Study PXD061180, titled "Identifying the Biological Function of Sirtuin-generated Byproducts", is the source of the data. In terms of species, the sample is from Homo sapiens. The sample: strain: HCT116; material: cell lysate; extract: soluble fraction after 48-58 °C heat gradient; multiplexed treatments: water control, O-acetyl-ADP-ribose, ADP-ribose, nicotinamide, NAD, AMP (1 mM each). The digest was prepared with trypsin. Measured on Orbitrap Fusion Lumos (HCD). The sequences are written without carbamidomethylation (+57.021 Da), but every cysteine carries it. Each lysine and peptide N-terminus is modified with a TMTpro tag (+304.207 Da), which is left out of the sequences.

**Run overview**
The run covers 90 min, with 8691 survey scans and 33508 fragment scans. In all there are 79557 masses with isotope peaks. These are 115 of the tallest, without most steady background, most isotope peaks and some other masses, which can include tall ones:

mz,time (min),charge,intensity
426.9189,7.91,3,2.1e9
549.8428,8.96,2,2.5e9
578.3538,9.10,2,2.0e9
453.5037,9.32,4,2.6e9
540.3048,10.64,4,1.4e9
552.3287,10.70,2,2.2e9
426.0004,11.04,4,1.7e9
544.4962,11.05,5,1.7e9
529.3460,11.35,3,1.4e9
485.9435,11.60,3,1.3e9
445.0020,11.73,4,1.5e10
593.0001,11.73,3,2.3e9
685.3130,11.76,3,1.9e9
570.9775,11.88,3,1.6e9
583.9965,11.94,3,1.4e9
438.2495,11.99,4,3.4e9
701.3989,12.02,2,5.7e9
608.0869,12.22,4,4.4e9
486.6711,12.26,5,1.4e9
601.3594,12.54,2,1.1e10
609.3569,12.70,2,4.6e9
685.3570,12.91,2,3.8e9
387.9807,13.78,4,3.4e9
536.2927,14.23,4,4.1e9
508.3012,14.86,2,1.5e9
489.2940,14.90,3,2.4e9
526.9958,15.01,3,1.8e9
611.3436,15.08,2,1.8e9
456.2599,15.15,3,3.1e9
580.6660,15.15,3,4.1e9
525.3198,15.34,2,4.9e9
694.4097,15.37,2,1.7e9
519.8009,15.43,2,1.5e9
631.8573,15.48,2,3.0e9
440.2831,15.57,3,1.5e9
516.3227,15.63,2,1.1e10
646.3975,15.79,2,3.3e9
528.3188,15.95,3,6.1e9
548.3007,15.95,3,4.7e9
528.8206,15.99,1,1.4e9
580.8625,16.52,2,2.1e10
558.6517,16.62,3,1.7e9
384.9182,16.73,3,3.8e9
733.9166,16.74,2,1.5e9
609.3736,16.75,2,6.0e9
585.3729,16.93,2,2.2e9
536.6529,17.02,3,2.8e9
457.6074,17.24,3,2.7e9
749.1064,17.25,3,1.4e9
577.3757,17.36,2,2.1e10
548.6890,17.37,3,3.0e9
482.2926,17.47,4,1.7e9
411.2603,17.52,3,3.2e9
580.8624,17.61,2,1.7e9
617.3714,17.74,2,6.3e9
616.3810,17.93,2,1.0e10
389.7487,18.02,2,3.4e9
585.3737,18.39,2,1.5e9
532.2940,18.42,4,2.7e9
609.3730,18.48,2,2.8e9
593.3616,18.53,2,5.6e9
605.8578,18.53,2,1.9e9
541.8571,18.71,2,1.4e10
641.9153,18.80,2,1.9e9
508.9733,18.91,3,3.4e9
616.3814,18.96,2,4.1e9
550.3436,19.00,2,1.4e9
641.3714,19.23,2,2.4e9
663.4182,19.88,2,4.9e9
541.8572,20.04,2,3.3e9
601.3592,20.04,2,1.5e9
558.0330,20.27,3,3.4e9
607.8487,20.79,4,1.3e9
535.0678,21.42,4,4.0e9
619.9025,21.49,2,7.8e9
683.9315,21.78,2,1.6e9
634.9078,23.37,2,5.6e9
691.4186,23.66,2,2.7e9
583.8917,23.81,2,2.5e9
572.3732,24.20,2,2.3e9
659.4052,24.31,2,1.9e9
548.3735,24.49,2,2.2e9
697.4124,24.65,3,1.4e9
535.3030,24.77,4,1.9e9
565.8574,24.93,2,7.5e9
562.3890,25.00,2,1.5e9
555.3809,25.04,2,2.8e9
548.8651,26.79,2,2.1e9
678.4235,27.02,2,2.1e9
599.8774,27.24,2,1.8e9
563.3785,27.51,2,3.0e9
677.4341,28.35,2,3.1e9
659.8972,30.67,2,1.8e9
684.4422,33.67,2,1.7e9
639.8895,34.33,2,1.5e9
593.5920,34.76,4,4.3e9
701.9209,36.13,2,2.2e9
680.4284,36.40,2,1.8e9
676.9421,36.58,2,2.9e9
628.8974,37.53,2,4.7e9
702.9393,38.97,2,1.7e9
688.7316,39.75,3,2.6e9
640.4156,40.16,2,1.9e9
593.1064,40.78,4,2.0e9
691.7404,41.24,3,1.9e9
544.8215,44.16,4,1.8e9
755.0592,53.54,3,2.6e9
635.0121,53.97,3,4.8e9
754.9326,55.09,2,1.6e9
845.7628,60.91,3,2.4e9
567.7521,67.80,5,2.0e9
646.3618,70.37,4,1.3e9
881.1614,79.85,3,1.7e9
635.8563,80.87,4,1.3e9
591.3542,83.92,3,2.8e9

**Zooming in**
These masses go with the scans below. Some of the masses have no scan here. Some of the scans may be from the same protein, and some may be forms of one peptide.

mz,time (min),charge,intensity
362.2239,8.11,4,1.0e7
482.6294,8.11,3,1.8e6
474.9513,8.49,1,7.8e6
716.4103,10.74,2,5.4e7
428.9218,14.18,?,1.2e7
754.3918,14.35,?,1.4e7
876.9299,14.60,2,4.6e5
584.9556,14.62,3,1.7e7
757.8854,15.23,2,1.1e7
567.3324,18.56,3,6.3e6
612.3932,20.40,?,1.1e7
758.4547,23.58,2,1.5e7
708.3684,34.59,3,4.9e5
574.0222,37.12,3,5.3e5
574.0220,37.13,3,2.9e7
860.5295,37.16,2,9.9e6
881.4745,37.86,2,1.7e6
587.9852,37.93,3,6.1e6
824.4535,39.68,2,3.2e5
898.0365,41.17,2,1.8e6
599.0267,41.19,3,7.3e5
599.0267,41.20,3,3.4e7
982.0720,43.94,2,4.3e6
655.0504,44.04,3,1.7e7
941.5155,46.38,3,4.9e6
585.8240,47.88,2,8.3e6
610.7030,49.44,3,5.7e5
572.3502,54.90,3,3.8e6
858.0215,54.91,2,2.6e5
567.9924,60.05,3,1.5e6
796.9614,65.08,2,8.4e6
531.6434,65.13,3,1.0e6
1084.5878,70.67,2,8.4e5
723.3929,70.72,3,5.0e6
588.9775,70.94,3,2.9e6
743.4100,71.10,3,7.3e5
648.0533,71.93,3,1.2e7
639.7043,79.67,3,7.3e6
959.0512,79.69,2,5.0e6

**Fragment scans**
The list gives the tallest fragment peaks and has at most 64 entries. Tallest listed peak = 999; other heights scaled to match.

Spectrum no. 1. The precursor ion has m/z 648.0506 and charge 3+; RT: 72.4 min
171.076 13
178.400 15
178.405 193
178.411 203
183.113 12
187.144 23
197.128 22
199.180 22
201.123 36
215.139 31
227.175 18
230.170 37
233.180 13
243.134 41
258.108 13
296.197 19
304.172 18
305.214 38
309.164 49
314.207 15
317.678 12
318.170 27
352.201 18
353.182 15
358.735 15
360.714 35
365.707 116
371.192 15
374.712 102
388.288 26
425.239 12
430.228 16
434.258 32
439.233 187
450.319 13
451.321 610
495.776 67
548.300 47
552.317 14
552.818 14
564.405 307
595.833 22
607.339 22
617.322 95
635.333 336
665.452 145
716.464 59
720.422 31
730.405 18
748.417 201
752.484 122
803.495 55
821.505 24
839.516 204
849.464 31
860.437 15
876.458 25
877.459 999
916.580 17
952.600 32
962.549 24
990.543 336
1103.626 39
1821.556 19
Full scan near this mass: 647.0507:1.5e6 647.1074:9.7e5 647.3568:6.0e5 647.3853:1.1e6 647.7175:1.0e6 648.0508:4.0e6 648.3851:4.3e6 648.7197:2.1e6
Sequence: ENSIEILSSTIK
Estimated probability: 99%
Protein: CXXC motif containing zinc binding protein (CZIB, Q9NWV4)
Explained peaks: {"int. SI-H2O": 183.113, "int. TI-CO": 187.144, "int. TI-H2O": 197.128, "int. IL-CO": 199.180, "int. SI": 201.123, "int. TI": 215.139, "int. IL": 227.175, "int. IE": 243.134, "int. ILS-H2O": 296.197, "cleaved tag": 305.214, "int. ILS": 314.207, "b(1)": 434.258, "y(1)": 451.321, "b(2)": 548.300, "y(2)": 564.405, "a(3)": 607.339, "b(3)-H2O": 617.322, "b(3)": 635.333, "y(3)": 665.452, "a(4)": 720.422, "b(4)-H2O": 730.405, "b(4)": 748.417, "y(4)": 752.484, "y(5)-H2O": 821.505, "y(5)": 839.516, "a(5)": 849.464, "b(5)-NH3": 860.437, "b(5)": 877.459, "y(6)": 952.600, "a(6)": 962.549, "b(6)": 990.543, "b(7)": 1103.626}

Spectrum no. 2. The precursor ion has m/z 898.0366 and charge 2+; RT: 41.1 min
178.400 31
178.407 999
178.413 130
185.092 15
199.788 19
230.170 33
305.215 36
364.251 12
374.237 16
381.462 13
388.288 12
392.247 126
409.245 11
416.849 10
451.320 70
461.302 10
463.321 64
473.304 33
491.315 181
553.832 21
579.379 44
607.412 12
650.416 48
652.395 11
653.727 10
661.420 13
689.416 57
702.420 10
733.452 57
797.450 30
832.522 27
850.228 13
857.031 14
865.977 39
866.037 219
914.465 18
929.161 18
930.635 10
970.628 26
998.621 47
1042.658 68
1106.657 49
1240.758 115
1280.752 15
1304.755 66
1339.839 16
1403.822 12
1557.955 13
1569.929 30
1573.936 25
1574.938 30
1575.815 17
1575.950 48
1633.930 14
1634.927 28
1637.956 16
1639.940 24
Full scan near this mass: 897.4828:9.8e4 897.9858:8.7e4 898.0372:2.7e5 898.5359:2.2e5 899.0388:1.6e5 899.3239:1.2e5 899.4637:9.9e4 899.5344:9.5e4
Sequence: SVPTPLVM(ox)AQK
Estimated probability: 99%
Protein: Proline and serine-rich protein 2 (PROSER2, Q86WR7)
Explained peaks: {"cleaved tag": 305.215, "a(1)": 364.251, "b(1)": 392.247, "int. PTPL": 409.245, "y(1)": 451.320, "a(2)": 463.321, "b(2)-H2O": 473.304, "b(2)": 491.315, "y(7)^2": 553.832, "y(2)": 579.379, "y(3)": 650.416, "a(4)": 661.420, "b(4)": 689.416, "y(10)^2": 702.420, "y(4)-CH4SO": 733.452, "y(4)": 797.450, "y(5)-CH4SO": 832.522, "parent-CH4SO^2": 866.037, "a(7)": 970.628, "b(7)": 998.621, "y(7)-CH4SO": 1042.658, "y(7)": 1106.657, "y(9)-CH4SO": 1240.758, "b(10)-CH4SO": 1280.752, "y(9)": 1304.755, "y(10)": 1403.822}

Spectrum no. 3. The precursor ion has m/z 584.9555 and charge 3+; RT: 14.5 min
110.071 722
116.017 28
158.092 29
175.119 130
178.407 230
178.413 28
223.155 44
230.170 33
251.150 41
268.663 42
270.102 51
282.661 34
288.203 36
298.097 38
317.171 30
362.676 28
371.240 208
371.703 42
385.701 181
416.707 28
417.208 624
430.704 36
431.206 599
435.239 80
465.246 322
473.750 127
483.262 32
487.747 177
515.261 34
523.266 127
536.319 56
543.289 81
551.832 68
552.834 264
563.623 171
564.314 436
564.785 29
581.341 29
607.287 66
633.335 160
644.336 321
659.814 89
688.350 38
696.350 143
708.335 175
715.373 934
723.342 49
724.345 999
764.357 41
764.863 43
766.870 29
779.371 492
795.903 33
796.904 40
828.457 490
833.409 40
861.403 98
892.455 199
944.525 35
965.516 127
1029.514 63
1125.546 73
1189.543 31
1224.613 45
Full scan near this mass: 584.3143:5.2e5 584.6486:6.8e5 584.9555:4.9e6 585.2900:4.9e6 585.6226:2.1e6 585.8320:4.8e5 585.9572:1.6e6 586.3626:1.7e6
Sequence: CVCHLATGDM(ox)LR
Estimated probability: 99%
Protein: Adenylate kinase 2, mitochondrial (AK2, P54819)
Explained peaks: {"immonium H": 110.071, "y(1)-NH3": 158.092, "y(1)": 175.119, "int. HL-CO": 223.155, "int. HL": 251.150, "int. CH-CO": 270.102, "y(2)": 288.203, "int. CH": 298.097, "y(3)-CH4SO": 371.240, "b(4)^2": 431.206, "y(3)": 435.239, "b(1)": 465.246, "y(9)-CH4SO^2": 483.262, "b(5)^2": 487.747, "y(9)^2": 515.261, "b(6)^2": 523.266, "a(2)": 536.319, "y(5)-CH4SO": 543.289, "parent-CH4SO^3": 563.623, "b(2)": 564.314, "b(7)-H2O^2": 564.785, "y(5)": 607.287, "y(6)-CH4SO": 644.336, "b(9)^2": 659.814, "a(3)": 696.350, "y(6)": 708.335, "y(7)-CH4SO": 715.373, "b(3)": 724.345, "y(7)": 779.371, "y(8)-CH4SO": 828.457, "a(4)": 833.409, "b(4)": 861.403, "y(8)": 892.455, "y(9)-CH4SO": 965.516, "y(9)": 1029.514, "y(10)-CH4SO": 1125.546, "y(10)": 1189.543, "y(11)-CH4SO": 1224.613}

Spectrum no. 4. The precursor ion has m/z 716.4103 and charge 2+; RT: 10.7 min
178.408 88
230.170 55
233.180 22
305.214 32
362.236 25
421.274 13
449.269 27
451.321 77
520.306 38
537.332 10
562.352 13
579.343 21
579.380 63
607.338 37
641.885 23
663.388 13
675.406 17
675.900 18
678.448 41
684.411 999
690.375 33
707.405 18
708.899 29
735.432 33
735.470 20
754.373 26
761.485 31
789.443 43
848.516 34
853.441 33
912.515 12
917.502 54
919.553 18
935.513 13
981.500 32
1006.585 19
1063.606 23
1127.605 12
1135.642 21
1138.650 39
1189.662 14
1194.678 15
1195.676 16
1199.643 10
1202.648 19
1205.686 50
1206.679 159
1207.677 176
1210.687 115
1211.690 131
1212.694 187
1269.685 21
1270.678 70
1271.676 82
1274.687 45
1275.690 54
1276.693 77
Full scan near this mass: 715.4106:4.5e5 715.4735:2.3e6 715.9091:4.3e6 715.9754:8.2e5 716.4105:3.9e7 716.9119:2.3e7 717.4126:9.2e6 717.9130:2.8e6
Sequence: GSASM(ox)VQK
Estimated probability: 90%
Protein: CXXC motif containing zinc binding protein (CZIB, Q9NWV4)
Explained peaks: {"cleaved tag": 305.214, "b(1)": 362.236, "a(2)": 421.274, "b(2)": 449.269, "y(1)": 451.321, "b(3)": 520.306, "y(2)-NH3": 562.352, "a(4)": 579.343, "y(2)": 579.380, "b(4)": 607.338, "y(3)": 678.448, "parent-CH4SO^2": 684.411, "b(5)-CH4SO": 690.375, "parent-H2O^2": 707.405, "b(5)": 754.373, "y(4)-CH4SO": 761.485, "b(6)-CH4SO": 789.443, "y(5)-CH4SO": 848.516, "b(6)": 853.441, "y(5)": 912.515, "b(7)-CH4SO": 917.502, "y(6)-CH4SO": 919.553, "b(7)": 981.500, "y(7)-CH4SO": 1006.585}

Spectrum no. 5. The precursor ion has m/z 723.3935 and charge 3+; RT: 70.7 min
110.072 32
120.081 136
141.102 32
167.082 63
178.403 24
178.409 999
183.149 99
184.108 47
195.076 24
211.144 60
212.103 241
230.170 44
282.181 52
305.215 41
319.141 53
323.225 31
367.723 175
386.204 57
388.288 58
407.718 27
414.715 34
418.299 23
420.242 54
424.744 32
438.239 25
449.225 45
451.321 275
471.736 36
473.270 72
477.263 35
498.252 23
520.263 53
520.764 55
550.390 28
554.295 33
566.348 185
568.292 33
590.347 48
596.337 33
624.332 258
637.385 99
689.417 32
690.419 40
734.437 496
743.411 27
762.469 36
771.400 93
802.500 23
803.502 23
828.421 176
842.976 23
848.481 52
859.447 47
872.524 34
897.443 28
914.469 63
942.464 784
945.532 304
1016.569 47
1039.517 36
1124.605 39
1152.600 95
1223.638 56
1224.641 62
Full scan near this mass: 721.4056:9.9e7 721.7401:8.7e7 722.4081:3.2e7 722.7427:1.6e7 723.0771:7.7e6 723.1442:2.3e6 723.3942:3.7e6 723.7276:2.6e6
Sequence: DGFFGNPLAPNPADK
Estimated probability: 99%
Protein: Laminin subunit gamma-1 (LAMC1, P11047)
Explained peaks: {"immonium F": 120.081, "int. PL-CO": 183.149, "int. NP-CO": 184.108, "int. PL": 211.144, "int. NP": 212.103, "int. PLA": 282.181, "cleaved tag": 305.215, "int. FGN": 319.141, "y(4)^2": 367.723, "b(1)": 420.242, "y(5)^2": 424.744, "y(1)": 451.321, "y(6)^2": 473.270, "b(2)": 477.263, "y(2)": 566.348, "a(3)": 596.337, "b(3)": 624.332, "y(3)": 637.385, "y(4)": 734.437, "a(4)": 743.411, "b(4)": 771.400, "b(5)": 828.421, "y(5)": 848.481, "a(6)": 914.469, "b(6)": 942.464, "y(6)": 945.532, "y(7)": 1016.569, "b(7)": 1039.517, "a(8)": 1124.605, "b(8)": 1152.600, "b(9)": 1223.638, "b(9)+i": 1224.641}

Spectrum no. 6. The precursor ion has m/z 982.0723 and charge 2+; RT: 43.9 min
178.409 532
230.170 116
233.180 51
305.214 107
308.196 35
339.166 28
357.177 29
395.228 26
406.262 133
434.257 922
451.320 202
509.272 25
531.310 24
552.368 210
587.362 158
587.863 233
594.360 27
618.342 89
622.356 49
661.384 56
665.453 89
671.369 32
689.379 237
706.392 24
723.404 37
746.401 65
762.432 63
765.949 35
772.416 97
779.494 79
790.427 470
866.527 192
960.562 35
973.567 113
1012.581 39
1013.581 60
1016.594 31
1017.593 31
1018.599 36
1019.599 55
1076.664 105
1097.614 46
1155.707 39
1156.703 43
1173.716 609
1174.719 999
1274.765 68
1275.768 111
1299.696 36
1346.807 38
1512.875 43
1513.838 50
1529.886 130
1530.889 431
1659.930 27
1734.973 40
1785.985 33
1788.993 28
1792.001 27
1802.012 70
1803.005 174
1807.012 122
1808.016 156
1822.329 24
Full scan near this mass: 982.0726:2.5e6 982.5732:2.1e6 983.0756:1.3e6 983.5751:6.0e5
Sequence: EPSATPPISNLTK
Estimated probability: 99%
Protein: CAP-Gly domain-containing linker protein 1 (CLIP1, P30622)
Explained peaks: {"cleaved tag": 305.214, "int. PPI": 308.196, "int. PSAT": 357.177, "int. PPIS": 395.228, "a(1)": 406.262, "b(1)": 434.257, "y(1)": 451.320, "int. PPISN": 509.272, "b(2)": 531.310, "y(2)": 552.368, "y(8)^2": 587.362, "b(3)": 618.342, "int. PPISNL": 622.356, "a(4)": 661.384, "y(3)": 665.453, "b(4)-H2O": 671.369, "b(4)": 689.379, "a(5)": 762.432, "b(5)-H2O": 772.416, "y(4)": 779.494, "b(5)": 790.427, "y(5)": 866.527, "parent-NH3^2": 973.567, "y(7)": 1076.664, "b(8)": 1097.614, "y(8)-H2O": 1155.707, "y(8)-H2O+i": 1156.703, "y(8)": 1173.716, "y(9)": 1274.765, "y(12)": 1529.886}

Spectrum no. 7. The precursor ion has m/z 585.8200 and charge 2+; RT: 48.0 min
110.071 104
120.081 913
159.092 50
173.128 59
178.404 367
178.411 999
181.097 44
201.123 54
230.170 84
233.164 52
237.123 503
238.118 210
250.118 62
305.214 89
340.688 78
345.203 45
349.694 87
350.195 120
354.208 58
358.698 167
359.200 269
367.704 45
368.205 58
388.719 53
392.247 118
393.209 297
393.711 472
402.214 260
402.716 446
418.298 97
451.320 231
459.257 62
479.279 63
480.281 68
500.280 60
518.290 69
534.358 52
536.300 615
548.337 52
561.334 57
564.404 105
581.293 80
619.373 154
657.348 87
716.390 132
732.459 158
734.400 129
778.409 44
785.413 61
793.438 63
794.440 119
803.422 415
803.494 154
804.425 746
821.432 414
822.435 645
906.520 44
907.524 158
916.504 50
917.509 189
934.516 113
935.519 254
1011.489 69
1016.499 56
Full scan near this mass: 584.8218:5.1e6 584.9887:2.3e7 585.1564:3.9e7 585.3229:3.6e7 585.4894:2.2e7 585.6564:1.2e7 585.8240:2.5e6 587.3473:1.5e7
Sequence: SSGPTSLFA
Estimated probability: 99%
Protein: Heterogeneous nuclear ribonucleoprotein U (HNRNPU, Q00839)
Explained peaks: {"immonium F": 120.081, "y(2)": 237.123, "cleaved tag": 305.214, "b(1)": 392.247, "b(2)": 479.279, "b(3)-H2O": 518.290, "b(3)": 536.300, "b(5)-H2O": 716.390, "b(5)": 734.400, "a(6)": 793.438, "b(6)-H2O": 803.422, "b(6)": 821.432, "a(7)": 906.520, "b(7)-H2O": 916.504, "b(7)": 934.516}

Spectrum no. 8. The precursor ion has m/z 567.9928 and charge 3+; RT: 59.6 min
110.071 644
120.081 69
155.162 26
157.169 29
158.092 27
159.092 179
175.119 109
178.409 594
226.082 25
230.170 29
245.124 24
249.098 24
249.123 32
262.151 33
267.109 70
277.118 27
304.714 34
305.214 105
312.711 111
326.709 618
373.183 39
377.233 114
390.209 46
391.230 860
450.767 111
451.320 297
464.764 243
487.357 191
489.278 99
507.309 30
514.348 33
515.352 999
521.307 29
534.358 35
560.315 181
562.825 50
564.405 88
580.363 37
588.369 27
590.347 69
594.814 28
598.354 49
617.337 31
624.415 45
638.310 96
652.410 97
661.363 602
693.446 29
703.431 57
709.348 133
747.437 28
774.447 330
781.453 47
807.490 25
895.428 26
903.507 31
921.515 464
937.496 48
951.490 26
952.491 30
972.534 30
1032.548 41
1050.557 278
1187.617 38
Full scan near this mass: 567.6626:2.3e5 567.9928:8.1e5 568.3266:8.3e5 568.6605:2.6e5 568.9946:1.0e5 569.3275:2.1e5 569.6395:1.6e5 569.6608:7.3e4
Sequence: PLHEFITAVQSR
Estimated probability: 99%
Protein: Condensin-2 complex subunit G2 (NCAPG2, Q86XI2)
Explained peaks: {"immonium H": 110.071, "immonium F": 120.081, "y(1)-NH3": 158.092, "y(1)": 175.119, "y(2)-NH3": 245.124, "int. HE-H2O": 249.098, "int. EF-CO": 249.123, "y(2)": 262.151, "int. HE": 267.109, "int. EF": 277.118, "cleaved tag": 305.214, "b(3)^2": 326.709, "y(3)-NH3": 373.183, "y(3)": 390.209, "b(4)^2": 391.230, "b(5)^2": 464.764, "a(2)": 487.357, "y(4)": 489.278, "b(2)": 515.352, "b(6)^2": 521.307, "y(5)": 560.315, "b(7)-H2O^2": 562.825, "a(3)": 624.415, "b(3)": 652.410, "y(6)": 661.363, "y(7)": 774.447, "b(4)": 781.453, "y(8)-H2O": 903.507, "y(8)": 921.515, "y(9)-H2O": 1032.548, "y(9)": 1050.557, "y(10)": 1187.617}

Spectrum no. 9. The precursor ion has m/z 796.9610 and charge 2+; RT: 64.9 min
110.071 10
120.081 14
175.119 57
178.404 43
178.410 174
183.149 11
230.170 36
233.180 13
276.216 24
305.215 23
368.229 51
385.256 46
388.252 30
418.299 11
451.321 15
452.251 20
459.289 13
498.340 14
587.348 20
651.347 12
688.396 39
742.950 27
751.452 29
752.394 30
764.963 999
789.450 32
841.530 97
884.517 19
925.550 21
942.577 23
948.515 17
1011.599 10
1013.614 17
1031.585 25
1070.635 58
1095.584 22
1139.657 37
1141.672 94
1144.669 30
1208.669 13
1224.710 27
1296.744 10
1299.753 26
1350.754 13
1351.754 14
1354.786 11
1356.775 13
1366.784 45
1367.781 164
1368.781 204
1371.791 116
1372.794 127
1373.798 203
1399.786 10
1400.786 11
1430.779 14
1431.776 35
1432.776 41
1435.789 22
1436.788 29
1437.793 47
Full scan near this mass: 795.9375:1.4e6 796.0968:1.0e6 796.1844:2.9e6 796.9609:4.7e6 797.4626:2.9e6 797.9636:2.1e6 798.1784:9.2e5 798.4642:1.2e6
Sequence: M(ox)AGATPVFIPLR
Estimated probability: 99%
Protein: Kynurenine--oxoglutarate transaminase 3 (KYAT3, Q6YP21)
Explained peaks: {"immonium F": 120.081, "y(1)": 175.119, "cleaved tag": 305.215, "y(3)-NH3": 368.229, "y(3)": 385.256, "b(1)": 452.251, "b(2)-CH4SO": 459.289, "y(4)": 498.340, "b(4)-CH4SO": 587.348, "b(4)": 651.347, "b(5)-CH4SO": 688.396, "b(5)": 752.394, "parent-CH4SO^2": 764.963, "y(7)": 841.530, "b(7)-CH4SO": 884.517, "y(8)-NH3": 925.550, "y(8)": 942.577, "b(7)": 948.515, "y(9)": 1013.614, "b(8)-CH4SO": 1031.585, "y(10)": 1070.635, "b(8)": 1095.584, "y(11)": 1141.672, "b(9)-CH4SO": 1144.669, "b(9)": 1208.669, "b(11)-H2O": 1400.786}

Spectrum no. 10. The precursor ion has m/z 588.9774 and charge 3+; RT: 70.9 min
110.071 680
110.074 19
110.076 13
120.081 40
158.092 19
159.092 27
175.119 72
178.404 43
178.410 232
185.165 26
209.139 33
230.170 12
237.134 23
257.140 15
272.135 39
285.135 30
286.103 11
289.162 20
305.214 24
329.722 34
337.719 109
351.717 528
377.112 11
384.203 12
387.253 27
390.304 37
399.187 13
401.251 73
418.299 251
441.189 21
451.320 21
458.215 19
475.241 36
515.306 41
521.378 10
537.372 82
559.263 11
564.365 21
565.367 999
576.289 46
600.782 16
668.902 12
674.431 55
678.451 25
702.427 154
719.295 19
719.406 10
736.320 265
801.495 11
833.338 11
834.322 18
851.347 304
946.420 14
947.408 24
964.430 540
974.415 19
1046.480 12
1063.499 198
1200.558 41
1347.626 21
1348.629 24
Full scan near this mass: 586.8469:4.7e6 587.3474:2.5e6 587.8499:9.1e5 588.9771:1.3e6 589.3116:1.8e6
Sequence: LFHVLDCTWNR
Estimated probability: 99%
Protein: Xyloside xylosyltransferase 1 (XXYLT1, Q8NBI6)
Explained peaks: {"immonium H": 110.071, "immonium F": 120.081, "y(1)-NH3": 158.092, "immonium W": 159.092, "y(1)": 175.119, "int. HV-CO": 209.139, "int. HV": 237.134, "int. FH-CO": 257.140, "y(2)-NH3": 272.135, "int. FH": 285.135, "y(2)": 289.162, "cleaved tag": 305.214, "b(3)^2": 351.717, "int. DCT": 377.112, "int. FHV": 384.203, "a(1)": 390.304, "b(4)^2": 401.251, "b(1)": 418.299, "y(3)-NH3": 458.215, "y(3)": 475.241, "b(6)^2": 515.306, "a(2)": 537.372, "y(4)-NH3": 559.263, "b(2)": 565.367, "y(4)": 576.289, "y(9)^2": 600.782, "a(3)": 674.431, "b(3)": 702.427, "y(5)-NH3": 719.295, "y(5)": 736.320, "b(4)": 801.495, "y(6)-H2O": 833.338, "y(6)-NH3": 834.322, "y(6)": 851.347, "y(7)-H2O": 946.420, "y(7)-NH3": 947.408, "y(7)": 964.430, "y(8)-NH3": 1046.480, "y(8)": 1063.499, "y(9)": 1200.558, "y(10)": 1347.626, "y(10)+i": 1348.629}

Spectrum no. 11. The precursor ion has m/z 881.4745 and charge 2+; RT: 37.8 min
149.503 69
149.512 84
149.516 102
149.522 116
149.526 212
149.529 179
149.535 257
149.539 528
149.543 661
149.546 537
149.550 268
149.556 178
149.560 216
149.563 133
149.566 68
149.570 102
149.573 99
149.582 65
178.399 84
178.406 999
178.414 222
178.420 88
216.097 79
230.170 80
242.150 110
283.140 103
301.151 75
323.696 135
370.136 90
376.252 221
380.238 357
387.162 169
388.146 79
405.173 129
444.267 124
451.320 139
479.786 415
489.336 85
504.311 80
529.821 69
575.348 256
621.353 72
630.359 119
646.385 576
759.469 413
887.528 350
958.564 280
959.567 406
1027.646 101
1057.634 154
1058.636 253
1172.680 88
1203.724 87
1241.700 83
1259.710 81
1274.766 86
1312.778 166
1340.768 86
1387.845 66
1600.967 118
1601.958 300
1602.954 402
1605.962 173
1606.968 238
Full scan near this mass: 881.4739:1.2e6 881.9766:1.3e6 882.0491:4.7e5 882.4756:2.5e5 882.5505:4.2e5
Sequence: AQAALQAVNSVQSGN
Estimated probability: 99%
Protein: Polypyrimidine tract-binding protein 1 (PTBP1, P26599)
Explained peaks: {"int. VNS-H2O": 283.140, "int. VNS": 301.151, "b(1)": 376.252, "y(4)-H2O": 387.162, "y(4)-NH3": 388.146, "y(4)": 405.173, "b(2)": 504.311, "b(3)": 575.348, "b(4)": 646.385, "b(5)": 759.469, "b(6)": 887.528, "b(7)": 958.564, "b(8)": 1057.634}

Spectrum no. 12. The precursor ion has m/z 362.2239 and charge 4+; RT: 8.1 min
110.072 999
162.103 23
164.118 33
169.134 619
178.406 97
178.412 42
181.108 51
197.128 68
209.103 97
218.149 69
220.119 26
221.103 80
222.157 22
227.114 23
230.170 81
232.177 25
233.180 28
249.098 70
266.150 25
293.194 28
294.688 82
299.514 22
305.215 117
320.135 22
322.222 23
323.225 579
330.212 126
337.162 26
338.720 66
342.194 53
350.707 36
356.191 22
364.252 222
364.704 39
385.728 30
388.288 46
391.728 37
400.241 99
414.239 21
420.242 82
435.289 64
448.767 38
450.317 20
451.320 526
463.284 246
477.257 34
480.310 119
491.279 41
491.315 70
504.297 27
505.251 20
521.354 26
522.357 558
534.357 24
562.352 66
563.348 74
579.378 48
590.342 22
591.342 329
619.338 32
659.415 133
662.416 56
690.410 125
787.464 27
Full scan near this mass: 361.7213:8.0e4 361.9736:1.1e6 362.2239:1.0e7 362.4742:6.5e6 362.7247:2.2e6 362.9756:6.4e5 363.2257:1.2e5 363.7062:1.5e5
Sequence: PVSAQHAK
Estimated probability: 98%
Protein: Polypyrimidine tract-binding protein 1 (PTBP1, P26599)
Explained peaks: {"immonium H": 110.072, "cleaved tag": 305.215, "y(3)^2": 330.212, "int. AQH": 337.162, "y(4)-NH3^2": 385.728, "y(1)": 451.320, "y(2)": 522.357, "b(5)": 787.464}

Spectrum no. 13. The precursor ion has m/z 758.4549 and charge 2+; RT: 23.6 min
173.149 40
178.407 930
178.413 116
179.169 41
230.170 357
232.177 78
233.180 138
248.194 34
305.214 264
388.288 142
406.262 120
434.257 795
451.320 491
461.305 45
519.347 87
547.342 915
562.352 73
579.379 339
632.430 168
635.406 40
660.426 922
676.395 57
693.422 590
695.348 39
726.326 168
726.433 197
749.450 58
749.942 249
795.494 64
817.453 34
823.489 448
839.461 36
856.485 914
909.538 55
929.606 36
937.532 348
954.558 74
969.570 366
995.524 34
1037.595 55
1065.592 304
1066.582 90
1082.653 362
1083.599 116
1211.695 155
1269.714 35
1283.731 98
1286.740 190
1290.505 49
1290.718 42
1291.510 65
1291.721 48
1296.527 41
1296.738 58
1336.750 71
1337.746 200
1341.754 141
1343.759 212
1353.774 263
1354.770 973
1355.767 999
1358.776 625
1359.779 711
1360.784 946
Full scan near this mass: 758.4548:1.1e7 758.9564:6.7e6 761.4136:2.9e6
Sequence: ELIYNQK
Estimated probability: 99%
Protein: Tyrosine-protein phosphatase non-receptor type substrate 1 (SIRPA, P78324) (or a close relative)
Explained peaks: {"cleaved tag": 305.214, "a(1)": 406.262, "b(1)": 434.257, "y(1)": 451.320, "a(2)": 519.347, "b(2)": 547.342, "y(2)-NH3": 562.352, "y(2)": 579.379, "a(3)": 632.430, "b(3)": 660.426, "y(3)-NH3": 676.395, "y(3)": 693.422, "parent-H2O^2": 749.450, "parent-NH3^2": 749.942, "a(4)": 795.494, "b(4)": 823.489, "y(4)-NH3": 839.461, "y(4)": 856.485, "a(5)": 909.538, "b(5)": 937.532, "y(5)": 969.570, "a(6)": 1037.595, "b(6)": 1065.592, "y(6)": 1082.653}

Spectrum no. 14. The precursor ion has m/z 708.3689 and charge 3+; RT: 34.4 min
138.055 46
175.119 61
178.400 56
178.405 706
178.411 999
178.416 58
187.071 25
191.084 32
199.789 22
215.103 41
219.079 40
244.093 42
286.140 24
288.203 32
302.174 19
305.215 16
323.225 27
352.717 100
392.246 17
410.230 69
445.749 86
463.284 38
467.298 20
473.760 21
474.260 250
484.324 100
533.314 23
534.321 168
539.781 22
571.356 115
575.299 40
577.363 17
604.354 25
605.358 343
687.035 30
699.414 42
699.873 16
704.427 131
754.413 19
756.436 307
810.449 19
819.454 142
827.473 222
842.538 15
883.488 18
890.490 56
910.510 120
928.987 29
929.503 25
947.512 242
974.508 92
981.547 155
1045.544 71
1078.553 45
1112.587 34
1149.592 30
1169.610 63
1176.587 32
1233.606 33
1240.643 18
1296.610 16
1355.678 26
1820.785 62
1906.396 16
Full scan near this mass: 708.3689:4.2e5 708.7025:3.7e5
Sequence: SAAAVDAGMAM(ox)AGQSPVLR
Estimated probability: 99%
Protein: Polypyrimidine tract-binding protein 1 (PTBP1, P26599)
Explained peaks: {"y(1)": 175.119, "int. DA": 187.071, "int. AM(ox)-CO": 191.084, "int. VD": 215.103, "int. AM(ox)": 219.079, "int. DAG": 244.093, "int. AVD": 286.140, "y(2)": 288.203, "cleaved tag": 305.215, "b(1)": 392.246, "b(2)": 463.284, "y(4)-NH3": 467.298, "y(4)": 484.324, "b(3)": 534.321, "y(5)": 571.356, "a(4)": 577.363, "b(4)": 605.358, "parent-CH4SO^3": 687.035, "y(6)": 699.414, "b(5)": 704.427, "y(7)": 756.436, "y(8)-NH3": 810.449, "b(6)": 819.454, "y(8)": 827.473, "b(7)": 890.490, "y(9)-CH4SO": 910.510, "b(8)-H2O": 929.503, "b(8)": 947.512, "y(9)": 974.508, "y(10)-CH4SO": 981.547, "y(10)": 1045.544, "b(9)": 1078.553, "y(11)-CH4SO": 1112.587, "b(10)": 1149.592, "y(12)-CH4SO": 1169.610, "y(11)": 1176.587, "y(12)": 1233.606, "y(13)-CH4SO": 1240.643, "y(14)-CH4SO": 1355.678}

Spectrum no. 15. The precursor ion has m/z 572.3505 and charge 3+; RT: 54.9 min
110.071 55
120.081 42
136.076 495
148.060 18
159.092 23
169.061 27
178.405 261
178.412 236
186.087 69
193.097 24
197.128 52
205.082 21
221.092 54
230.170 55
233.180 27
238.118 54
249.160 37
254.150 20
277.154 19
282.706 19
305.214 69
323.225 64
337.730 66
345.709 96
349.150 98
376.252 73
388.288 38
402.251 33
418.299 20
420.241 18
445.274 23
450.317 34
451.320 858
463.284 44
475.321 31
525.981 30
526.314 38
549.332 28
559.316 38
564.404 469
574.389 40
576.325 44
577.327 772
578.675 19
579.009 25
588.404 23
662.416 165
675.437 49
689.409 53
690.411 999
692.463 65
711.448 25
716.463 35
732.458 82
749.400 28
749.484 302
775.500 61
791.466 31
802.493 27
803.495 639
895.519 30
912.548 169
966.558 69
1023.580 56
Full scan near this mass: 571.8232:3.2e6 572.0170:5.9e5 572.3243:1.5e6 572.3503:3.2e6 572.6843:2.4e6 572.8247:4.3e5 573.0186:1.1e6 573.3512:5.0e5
Sequence: ASNLLYGQLK
Estimated probability: 99%
Protein: DnaJ homolog subfamily C member 10 (DNAJC10, Q8IXB1)
Explained peaks: {"immonium Y": 136.076, "int. GQ": 186.087, "int. YG-CO": 193.097, "int. YG": 221.092, "int. LY-CO": 249.160, "int. LY": 277.154, "y(2)^2": 282.706, "cleaved tag": 305.214, "int. YGQ": 349.150, "b(1)": 376.252, "b(2)-H2O": 445.274, "y(1)": 451.320, "b(2)": 463.284, "a(3)": 549.332, "b(3)-H2O": 559.316, "y(2)": 564.404, "b(3)": 577.327, "a(4)": 662.416, "y(3)-NH3": 675.437, "b(4)": 690.411, "y(3)": 692.463, "y(4)-NH3": 732.458, "y(4)": 749.484, "a(5)": 775.500, "b(5)": 803.495, "y(5)-NH3": 895.519, "y(5)": 912.548, "b(6)": 966.558, "b(7)": 1023.580}

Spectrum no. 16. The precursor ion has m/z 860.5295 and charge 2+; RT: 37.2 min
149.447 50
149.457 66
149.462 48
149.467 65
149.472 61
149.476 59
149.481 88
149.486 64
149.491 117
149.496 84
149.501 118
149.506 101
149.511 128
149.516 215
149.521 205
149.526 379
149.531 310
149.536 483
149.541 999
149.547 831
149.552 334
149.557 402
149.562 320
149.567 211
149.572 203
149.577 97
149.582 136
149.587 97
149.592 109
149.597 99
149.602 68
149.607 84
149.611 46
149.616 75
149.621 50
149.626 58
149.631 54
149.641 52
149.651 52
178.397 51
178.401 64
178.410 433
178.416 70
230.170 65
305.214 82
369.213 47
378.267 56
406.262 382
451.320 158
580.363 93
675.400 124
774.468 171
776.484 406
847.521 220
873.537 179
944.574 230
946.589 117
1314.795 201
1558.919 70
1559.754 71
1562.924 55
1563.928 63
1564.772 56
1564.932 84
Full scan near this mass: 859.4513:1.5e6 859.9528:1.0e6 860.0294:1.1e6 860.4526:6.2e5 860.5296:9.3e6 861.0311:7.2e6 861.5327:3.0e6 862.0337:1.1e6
Sequence: TPTAVVAPVEK
Estimated probability: 99%
Protein: CAP-Gly domain-containing linker protein 1 (CLIP1, P30622)
Explained peaks: {"cleaved tag": 305.214, "int. PTAV": 369.213, "a(1)": 378.267, "b(1)": 406.262, "y(1)": 451.320, "y(2)": 580.363, "b(4)": 675.400, "b(5)": 774.468, "y(4)": 776.484, "y(5)": 847.521, "b(6)": 873.537, "b(7)": 944.574, "y(6)": 946.589, "y(10)": 1314.795}

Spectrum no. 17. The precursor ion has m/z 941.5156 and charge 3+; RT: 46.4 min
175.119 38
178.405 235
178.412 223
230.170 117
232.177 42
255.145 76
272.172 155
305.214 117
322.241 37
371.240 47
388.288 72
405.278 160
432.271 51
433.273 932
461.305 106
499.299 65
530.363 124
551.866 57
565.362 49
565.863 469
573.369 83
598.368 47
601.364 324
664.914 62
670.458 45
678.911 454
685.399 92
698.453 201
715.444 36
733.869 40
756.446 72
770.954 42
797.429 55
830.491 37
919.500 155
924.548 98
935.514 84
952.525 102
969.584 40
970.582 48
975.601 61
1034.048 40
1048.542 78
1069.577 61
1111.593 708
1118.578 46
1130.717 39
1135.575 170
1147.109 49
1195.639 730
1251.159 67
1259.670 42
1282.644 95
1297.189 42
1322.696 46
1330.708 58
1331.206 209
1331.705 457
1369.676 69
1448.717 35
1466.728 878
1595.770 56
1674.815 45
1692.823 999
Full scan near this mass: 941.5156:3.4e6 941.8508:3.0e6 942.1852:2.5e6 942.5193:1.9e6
Sequence: QPAPKPEPSFSEYASVQVPR
Estimated probability: 99%
Protein: Tyrosine-protein phosphatase non-receptor type substrate 1 (SIRPA, P78324)
Explained peaks: {"y(1)": 175.119, "y(2)-NH3": 255.145, "y(2)": 272.172, "cleaved tag": 305.214, "y(3)": 371.240, "a(1)": 405.278, "b(1)": 433.273, "y(4)": 499.299, "int. PK": 530.363, "b(5)^2": 565.863, "a(3)": 573.369, "y(5)": 598.368, "b(3)": 601.364, "b(7)^2": 678.911, "y(6)": 685.399, "int. PAPK": 698.453, "y(13)^2": 733.869, "b(9)^2": 770.954, "y(19)^3": 797.429, "y(8)": 919.500, "int. PAPKPE": 924.548, "parent-H2O^3": 935.514, "b(12)^2": 952.525, "b(13)^2": 1034.048, "y(9)": 1048.542, "b(14)^2": 1069.577, "y(17)^2": 1111.593, "b(5)": 1130.717, "y(10)": 1135.575, "y(18)^2": 1147.109, "y(19)^2": 1195.639, "y(11)": 1282.644, "y(12)": 1369.676, "y(13)-H2O": 1448.717, "y(13)": 1466.728, "y(14)": 1595.770, "y(15)-H2O": 1674.815, "y(15)": 1692.823}

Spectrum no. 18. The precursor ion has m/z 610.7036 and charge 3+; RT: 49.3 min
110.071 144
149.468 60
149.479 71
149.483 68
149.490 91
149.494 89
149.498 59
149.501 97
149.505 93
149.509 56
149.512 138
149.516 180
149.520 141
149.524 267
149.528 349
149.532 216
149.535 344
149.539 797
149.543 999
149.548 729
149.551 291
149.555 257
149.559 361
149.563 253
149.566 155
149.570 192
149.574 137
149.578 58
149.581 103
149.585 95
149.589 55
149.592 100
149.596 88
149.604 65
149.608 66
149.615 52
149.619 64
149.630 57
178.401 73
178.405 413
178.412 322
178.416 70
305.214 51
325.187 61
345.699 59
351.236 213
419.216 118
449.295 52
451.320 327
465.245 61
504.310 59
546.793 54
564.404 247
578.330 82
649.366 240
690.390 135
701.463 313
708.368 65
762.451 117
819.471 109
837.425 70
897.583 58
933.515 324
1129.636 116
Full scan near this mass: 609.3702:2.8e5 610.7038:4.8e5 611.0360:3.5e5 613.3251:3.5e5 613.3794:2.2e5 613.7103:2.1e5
Sequence: CIAIGNPVHLK
Estimated probability: 99%
Protein: Zinc finger homeobox protein 4 (ZFHX4, Q86UP3)
Explained peaks: {"immonium H": 110.071, "cleaved tag": 305.214, "y(3)^2": 351.236, "y(5)^2": 449.295, "y(1)": 451.320, "b(1)": 465.245, "y(2)": 564.404, "b(2)": 578.330, "b(3)": 649.366, "b(10)^2": 690.390, "y(3)": 701.463, "b(4)": 762.451, "b(5)": 819.471, "y(5)": 897.583, "b(6)": 933.515, "b(8)": 1129.636}

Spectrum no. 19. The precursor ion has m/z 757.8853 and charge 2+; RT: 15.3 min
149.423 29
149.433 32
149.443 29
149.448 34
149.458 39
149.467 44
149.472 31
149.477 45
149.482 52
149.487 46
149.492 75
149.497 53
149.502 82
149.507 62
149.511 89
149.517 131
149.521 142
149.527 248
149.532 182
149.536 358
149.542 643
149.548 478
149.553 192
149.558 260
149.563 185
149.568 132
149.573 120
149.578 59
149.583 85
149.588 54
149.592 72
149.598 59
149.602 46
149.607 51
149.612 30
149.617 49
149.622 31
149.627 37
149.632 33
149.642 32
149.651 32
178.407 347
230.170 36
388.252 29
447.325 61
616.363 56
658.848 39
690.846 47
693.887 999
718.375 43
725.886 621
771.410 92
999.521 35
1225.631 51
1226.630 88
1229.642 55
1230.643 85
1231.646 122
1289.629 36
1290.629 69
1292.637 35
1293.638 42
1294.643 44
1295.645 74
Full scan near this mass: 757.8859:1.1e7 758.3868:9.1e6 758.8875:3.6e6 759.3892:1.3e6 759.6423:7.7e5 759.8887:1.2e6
Sequence: M(ox)IDM(ox)LAANSGR
Estimated probability: 60%
Protein: Probable ATP-dependent RNA helicase DDX46 (DDX46, Q7L014), if the peptide is right
Explained peaks: {"b(3)-CH4SO": 616.363, "parent-CH4SO^2": 725.886, "y(8)-CH4SO": 771.410, "y(10)-CH4SO": 999.521}

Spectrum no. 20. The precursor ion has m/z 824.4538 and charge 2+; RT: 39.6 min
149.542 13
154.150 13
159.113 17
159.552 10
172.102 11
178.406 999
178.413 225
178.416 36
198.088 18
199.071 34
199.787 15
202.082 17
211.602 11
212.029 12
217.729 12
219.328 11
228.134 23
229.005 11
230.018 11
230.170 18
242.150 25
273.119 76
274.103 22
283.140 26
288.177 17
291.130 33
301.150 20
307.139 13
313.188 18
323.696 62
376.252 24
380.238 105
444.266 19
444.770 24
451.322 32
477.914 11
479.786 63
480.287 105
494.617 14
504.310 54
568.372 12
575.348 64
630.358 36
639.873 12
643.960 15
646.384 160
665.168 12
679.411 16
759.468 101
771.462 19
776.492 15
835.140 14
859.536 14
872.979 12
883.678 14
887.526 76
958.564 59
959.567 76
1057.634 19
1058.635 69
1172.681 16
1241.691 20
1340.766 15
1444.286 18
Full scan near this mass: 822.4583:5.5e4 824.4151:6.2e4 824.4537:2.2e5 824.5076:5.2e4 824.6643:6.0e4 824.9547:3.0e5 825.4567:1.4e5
Relative to scan 11, this peptide measures about 114.04 Da lighter. The peaks in common include scan 11's b(1), b(2), b(3), b(4), b(5), b(6), b(7) and b(8). Moved by the same mass: scan 11's y(4) to 291.130 (y(3) here).
Sequence: AQAALQAVNSVQSG
Estimated probability: 99%
Protein: Polypyrimidine tract-binding protein 1 (PTBP1, P26599)
Explained peaks: {"y(3)-H2O": 273.119, "y(3)-NH3": 274.103, "int. VNS-H2O": 283.140, "y(3)": 291.130, "int. VNS": 301.150, "int. ALQ": 313.188, "b(1)": 376.252, "b(2)": 504.310, "b(3)": 575.348, "b(4)": 646.384, "b(5)": 759.468, "a(6)": 859.536, "b(6)": 887.526, "b(7)": 958.564, "b(8)": 1057.634, "b(10)-NH3": 1241.691}

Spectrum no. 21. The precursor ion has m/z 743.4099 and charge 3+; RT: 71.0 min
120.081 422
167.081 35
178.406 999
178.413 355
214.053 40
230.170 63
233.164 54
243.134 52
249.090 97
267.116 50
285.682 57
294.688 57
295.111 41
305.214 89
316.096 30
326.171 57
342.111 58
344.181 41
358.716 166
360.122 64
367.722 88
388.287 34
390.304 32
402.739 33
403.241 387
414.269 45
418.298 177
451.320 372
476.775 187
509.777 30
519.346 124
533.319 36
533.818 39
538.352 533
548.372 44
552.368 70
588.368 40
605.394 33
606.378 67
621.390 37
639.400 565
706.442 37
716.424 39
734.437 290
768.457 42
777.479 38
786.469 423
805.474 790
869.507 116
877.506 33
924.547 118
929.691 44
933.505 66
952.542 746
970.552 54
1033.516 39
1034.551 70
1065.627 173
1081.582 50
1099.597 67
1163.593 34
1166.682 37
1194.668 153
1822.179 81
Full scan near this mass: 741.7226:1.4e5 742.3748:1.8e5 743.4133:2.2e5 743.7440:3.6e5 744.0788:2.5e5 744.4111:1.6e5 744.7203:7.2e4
Sequence: LTSQAFIETM(ox)FTSK
Estimated probability: 99%
Protein: Xaa-Pro aminopeptidase 3 (XPNPEP3, Q9NQH7)
Explained peaks: {"immonium F": 120.081, "int. IE": 243.134, "int. TM(ox)": 249.090, "int. M(ox)F-CO": 267.116, "int. M(ox)F": 295.111, "cleaved tag": 305.214, "int. IET-H2O": 326.171, "int. IET": 344.181, "a(1)": 390.304, "b(1)": 418.298, "y(1)": 451.320, "b(2)": 519.346, "y(2)": 538.352, "b(3)-H2O": 588.368, "b(3)": 606.378, "y(3)-H2O": 621.390, "y(3)": 639.400, "a(4)": 706.442, "b(4)-H2O": 716.424, "b(4)": 734.437, "y(4)-H2O": 768.457, "a(5)": 777.479, "y(4)": 786.469, "b(5)": 805.474, "y(5)-CH4SO": 869.507, "a(6)": 924.547, "y(5)": 933.505, "b(6)": 952.542, "y(6)-CH4SO": 970.552, "y(6)": 1034.551, "b(7)": 1065.627, "y(7)-CH4SO": 1099.597, "y(7)": 1163.593, "a(8)": 1166.682, "b(8)": 1194.668}

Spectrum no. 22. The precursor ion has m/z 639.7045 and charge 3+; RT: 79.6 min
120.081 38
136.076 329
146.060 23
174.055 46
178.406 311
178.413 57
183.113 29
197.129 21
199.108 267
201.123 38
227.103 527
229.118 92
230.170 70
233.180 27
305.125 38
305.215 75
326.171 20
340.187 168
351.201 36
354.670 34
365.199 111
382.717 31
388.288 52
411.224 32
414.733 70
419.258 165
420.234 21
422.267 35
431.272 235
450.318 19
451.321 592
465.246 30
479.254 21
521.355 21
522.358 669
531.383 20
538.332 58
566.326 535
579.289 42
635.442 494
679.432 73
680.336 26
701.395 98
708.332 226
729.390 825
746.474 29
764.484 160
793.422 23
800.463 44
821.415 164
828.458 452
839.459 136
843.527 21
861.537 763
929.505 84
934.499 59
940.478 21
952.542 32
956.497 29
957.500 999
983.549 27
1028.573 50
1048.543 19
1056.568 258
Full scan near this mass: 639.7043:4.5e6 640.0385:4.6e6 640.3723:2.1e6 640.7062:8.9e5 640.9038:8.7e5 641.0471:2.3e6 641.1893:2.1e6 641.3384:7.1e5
Sequence: NFYVEVPELAK
Estimated probability: 99%
Protein: Probable ATP-dependent RNA helicase DDX46 (DDX46, Q7L014)
Explained peaks: {"immonium F": 120.081, "immonium Y": 136.076, "int. VP": 197.129, "int. PE-CO": 199.108, "int. VE-CO": 201.123, "int. PE": 227.103, "int. VE": 229.118, "cleaved tag": 305.215, "int. EVP": 326.171, "int. PEL": 340.187, "int. PELA": 411.224, "b(1)": 419.258, "y(5)-H2O^2": 422.267, "y(5)^2": 431.272, "y(1)": 451.321, "y(2)": 522.358, "a(2)": 538.332, "b(2)": 566.326, "y(3)": 635.442, "a(3)": 701.395, "b(3)": 729.390, "y(4)-H2O": 746.474, "y(4)": 764.484, "a(4)": 800.463, "b(4)": 828.458, "y(5)-H2O": 843.527, "y(5)": 861.537, "a(5)": 929.505, "b(5)-NH3": 940.478, "b(5)": 957.500, "a(6)": 1028.573, "b(6)": 1056.568}
Likely interfering peptide: CNEIINWLDK [z=3] - b(2) 579.289, y(3) 679.432, b(3) 708.332, b(4) 821.415, b(5) 934.499, b(6) 1048.543

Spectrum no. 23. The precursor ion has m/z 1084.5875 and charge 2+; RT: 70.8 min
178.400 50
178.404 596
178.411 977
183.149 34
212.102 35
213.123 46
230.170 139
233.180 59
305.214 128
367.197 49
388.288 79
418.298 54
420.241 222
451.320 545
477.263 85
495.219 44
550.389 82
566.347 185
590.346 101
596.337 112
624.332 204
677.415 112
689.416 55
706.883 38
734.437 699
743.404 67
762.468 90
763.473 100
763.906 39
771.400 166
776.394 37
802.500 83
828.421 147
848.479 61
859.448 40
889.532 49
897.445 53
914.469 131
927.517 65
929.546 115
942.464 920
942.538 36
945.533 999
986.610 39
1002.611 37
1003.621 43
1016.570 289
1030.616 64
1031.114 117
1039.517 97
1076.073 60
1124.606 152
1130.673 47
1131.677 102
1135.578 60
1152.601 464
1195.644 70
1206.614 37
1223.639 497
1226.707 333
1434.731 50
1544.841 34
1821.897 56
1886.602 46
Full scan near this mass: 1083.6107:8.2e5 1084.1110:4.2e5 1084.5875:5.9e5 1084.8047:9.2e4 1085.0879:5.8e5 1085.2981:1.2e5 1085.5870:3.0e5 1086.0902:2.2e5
The same neutral mass as scan 5, at another charge and at about the same time. Recurring here: that scan's b(8), b(9), y(1), y(2), y(4), y(5), y(6) and y(7).
Sequence: DGFFGNPLAPNPADK
Estimated probability: 99%
Protein: Laminin subunit gamma-1 (LAMC1, P11047)
Explained peaks: {"int. NP": 212.102, "cleaved tag": 305.214, "b(1)": 420.241, "y(1)": 451.320, "b(2)": 477.263, "int. PNPAD": 495.219, "y(2)": 566.347, "a(3)": 596.337, "b(3)": 624.332, "y(4)": 734.437, "a(4)": 743.404, "b(4)": 771.400, "b(5)": 828.421, "y(5)": 848.479, "a(6)": 914.469, "y(6)-H2O": 927.517, "b(6)": 942.464, "y(6)": 945.533, "y(7)": 1016.570, "b(7)": 1039.517, "parent-NH3^2": 1076.073, "a(8)": 1124.606, "b(8)-NH3": 1135.578, "b(8)": 1152.601, "a(9)": 1195.644, "b(9)-NH3": 1206.614, "b(9)": 1223.639, "y(9)": 1226.707, "b(11)": 1434.731, "y(12)": 1544.841}

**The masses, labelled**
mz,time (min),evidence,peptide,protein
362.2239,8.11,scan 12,PVSAQHAK,PTBP1
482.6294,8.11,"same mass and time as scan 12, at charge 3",PVSAQHAK,PTBP1
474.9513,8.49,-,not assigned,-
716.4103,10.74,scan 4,GSASM(ox)VQK,CZIB
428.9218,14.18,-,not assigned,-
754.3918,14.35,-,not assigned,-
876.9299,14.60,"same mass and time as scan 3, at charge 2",CVCHLATGDM(ox)LR,AK2
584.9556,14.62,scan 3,CVCHLATGDM(ox)LR,AK2
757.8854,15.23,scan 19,M(ox)IDM(ox)LAANSGR (uncertain),"DDX46, if the peptide is right"
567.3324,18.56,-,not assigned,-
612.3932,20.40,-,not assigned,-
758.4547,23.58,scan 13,ELIYNQK,SIRPA (or a close relative)
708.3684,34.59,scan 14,SAAAVDAGMAM(ox)AGQSPVLR,PTBP1
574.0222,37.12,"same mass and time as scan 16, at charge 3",TPTAVVAPVEK,CLIP1
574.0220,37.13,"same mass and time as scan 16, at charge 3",TPTAVVAPVEK,CLIP1
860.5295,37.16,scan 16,TPTAVVAPVEK,CLIP1
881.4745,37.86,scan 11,AQAALQAVNSVQSGN,PTBP1
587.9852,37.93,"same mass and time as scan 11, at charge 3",AQAALQAVNSVQSGN,PTBP1
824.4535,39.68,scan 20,AQAALQAVNSVQSG,PTBP1
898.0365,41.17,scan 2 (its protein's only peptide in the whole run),SVPTPLVM(ox)AQK,PROSER2 (rests on one peptide)
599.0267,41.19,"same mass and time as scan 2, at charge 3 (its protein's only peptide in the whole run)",SVPTPLVM(ox)AQK,PROSER2 (rests on one peptide)
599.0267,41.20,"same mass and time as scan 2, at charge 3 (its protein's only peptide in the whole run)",SVPTPLVM(ox)AQK,PROSER2 (rests on one peptide)
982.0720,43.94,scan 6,EPSATPPISNLTK,CLIP1
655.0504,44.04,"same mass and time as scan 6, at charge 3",EPSATPPISNLTK,CLIP1
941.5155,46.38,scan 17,QPAPKPEPSFSEYASVQVPR,SIRPA
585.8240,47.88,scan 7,SSGPTSLFA,HNRNPU
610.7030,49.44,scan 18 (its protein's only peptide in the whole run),CIAIGNPVHLK,ZFHX4 (rests on one peptide)
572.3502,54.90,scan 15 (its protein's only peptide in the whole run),ASNLLYGQLK,DNAJC10 (rests on one peptide)
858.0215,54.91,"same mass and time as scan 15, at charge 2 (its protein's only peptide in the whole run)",ASNLLYGQLK,DNAJC10 (rests on one peptide)
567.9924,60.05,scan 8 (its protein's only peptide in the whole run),PLHEFITAVQSR,NCAPG2 (rests on one peptide)
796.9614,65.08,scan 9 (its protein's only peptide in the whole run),M(ox)AGATPVFIPLR,KYAT3 (rests on one peptide)
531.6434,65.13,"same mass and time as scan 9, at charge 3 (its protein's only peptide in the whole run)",M(ox)AGATPVFIPLR,KYAT3 (rests on one peptide)
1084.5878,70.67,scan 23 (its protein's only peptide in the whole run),DGFFGNPLAPNPADK,LAMC1 (rests on one peptide)
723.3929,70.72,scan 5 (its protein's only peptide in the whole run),DGFFGNPLAPNPADK,LAMC1 (rests on one peptide)
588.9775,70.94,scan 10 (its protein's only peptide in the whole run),LFHVLDCTWNR,XXYLT1 (rests on one peptide)
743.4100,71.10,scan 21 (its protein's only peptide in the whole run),LTSQAFIETM(ox)FTSK,XPNPEP3 (rests on one peptide)
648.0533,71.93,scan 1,ENSIEILSSTIK,CZIB
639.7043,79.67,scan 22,NFYVEVPELAK,DDX46
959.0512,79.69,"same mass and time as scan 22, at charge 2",NFYVEVPELAK,DDX46

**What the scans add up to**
- Scans 1 and 4: 2 peptides of CXXC motif containing zinc binding protein (CZIB, Q9NWV4). These scans cover residues 59-66 and 73-84 of its 160 residues.
- Scans 6 and 16: 2 peptides of CAP-Gly domain-containing linker protein 1 (CLIP1, P30622). These scans cover residues 25-35 and 178-190 of its 1438 residues.
- Scans 11, 12, 14 and 20: 4 peptides of Polypyrimidine tract-binding protein 1 (PTBP1, P26599). These scans cover residues 147-161, 167-185 and 231-238 of its 557 residues.
- Scans 13 and 17: 2 peptides of Tyrosine-protein phosphatase non-receptor type substrate 1 (SIRPA, P78324). These scans cover residues 77-83 and 484-503 of its 504 residues. 1 of the peptides could also come from a close relative.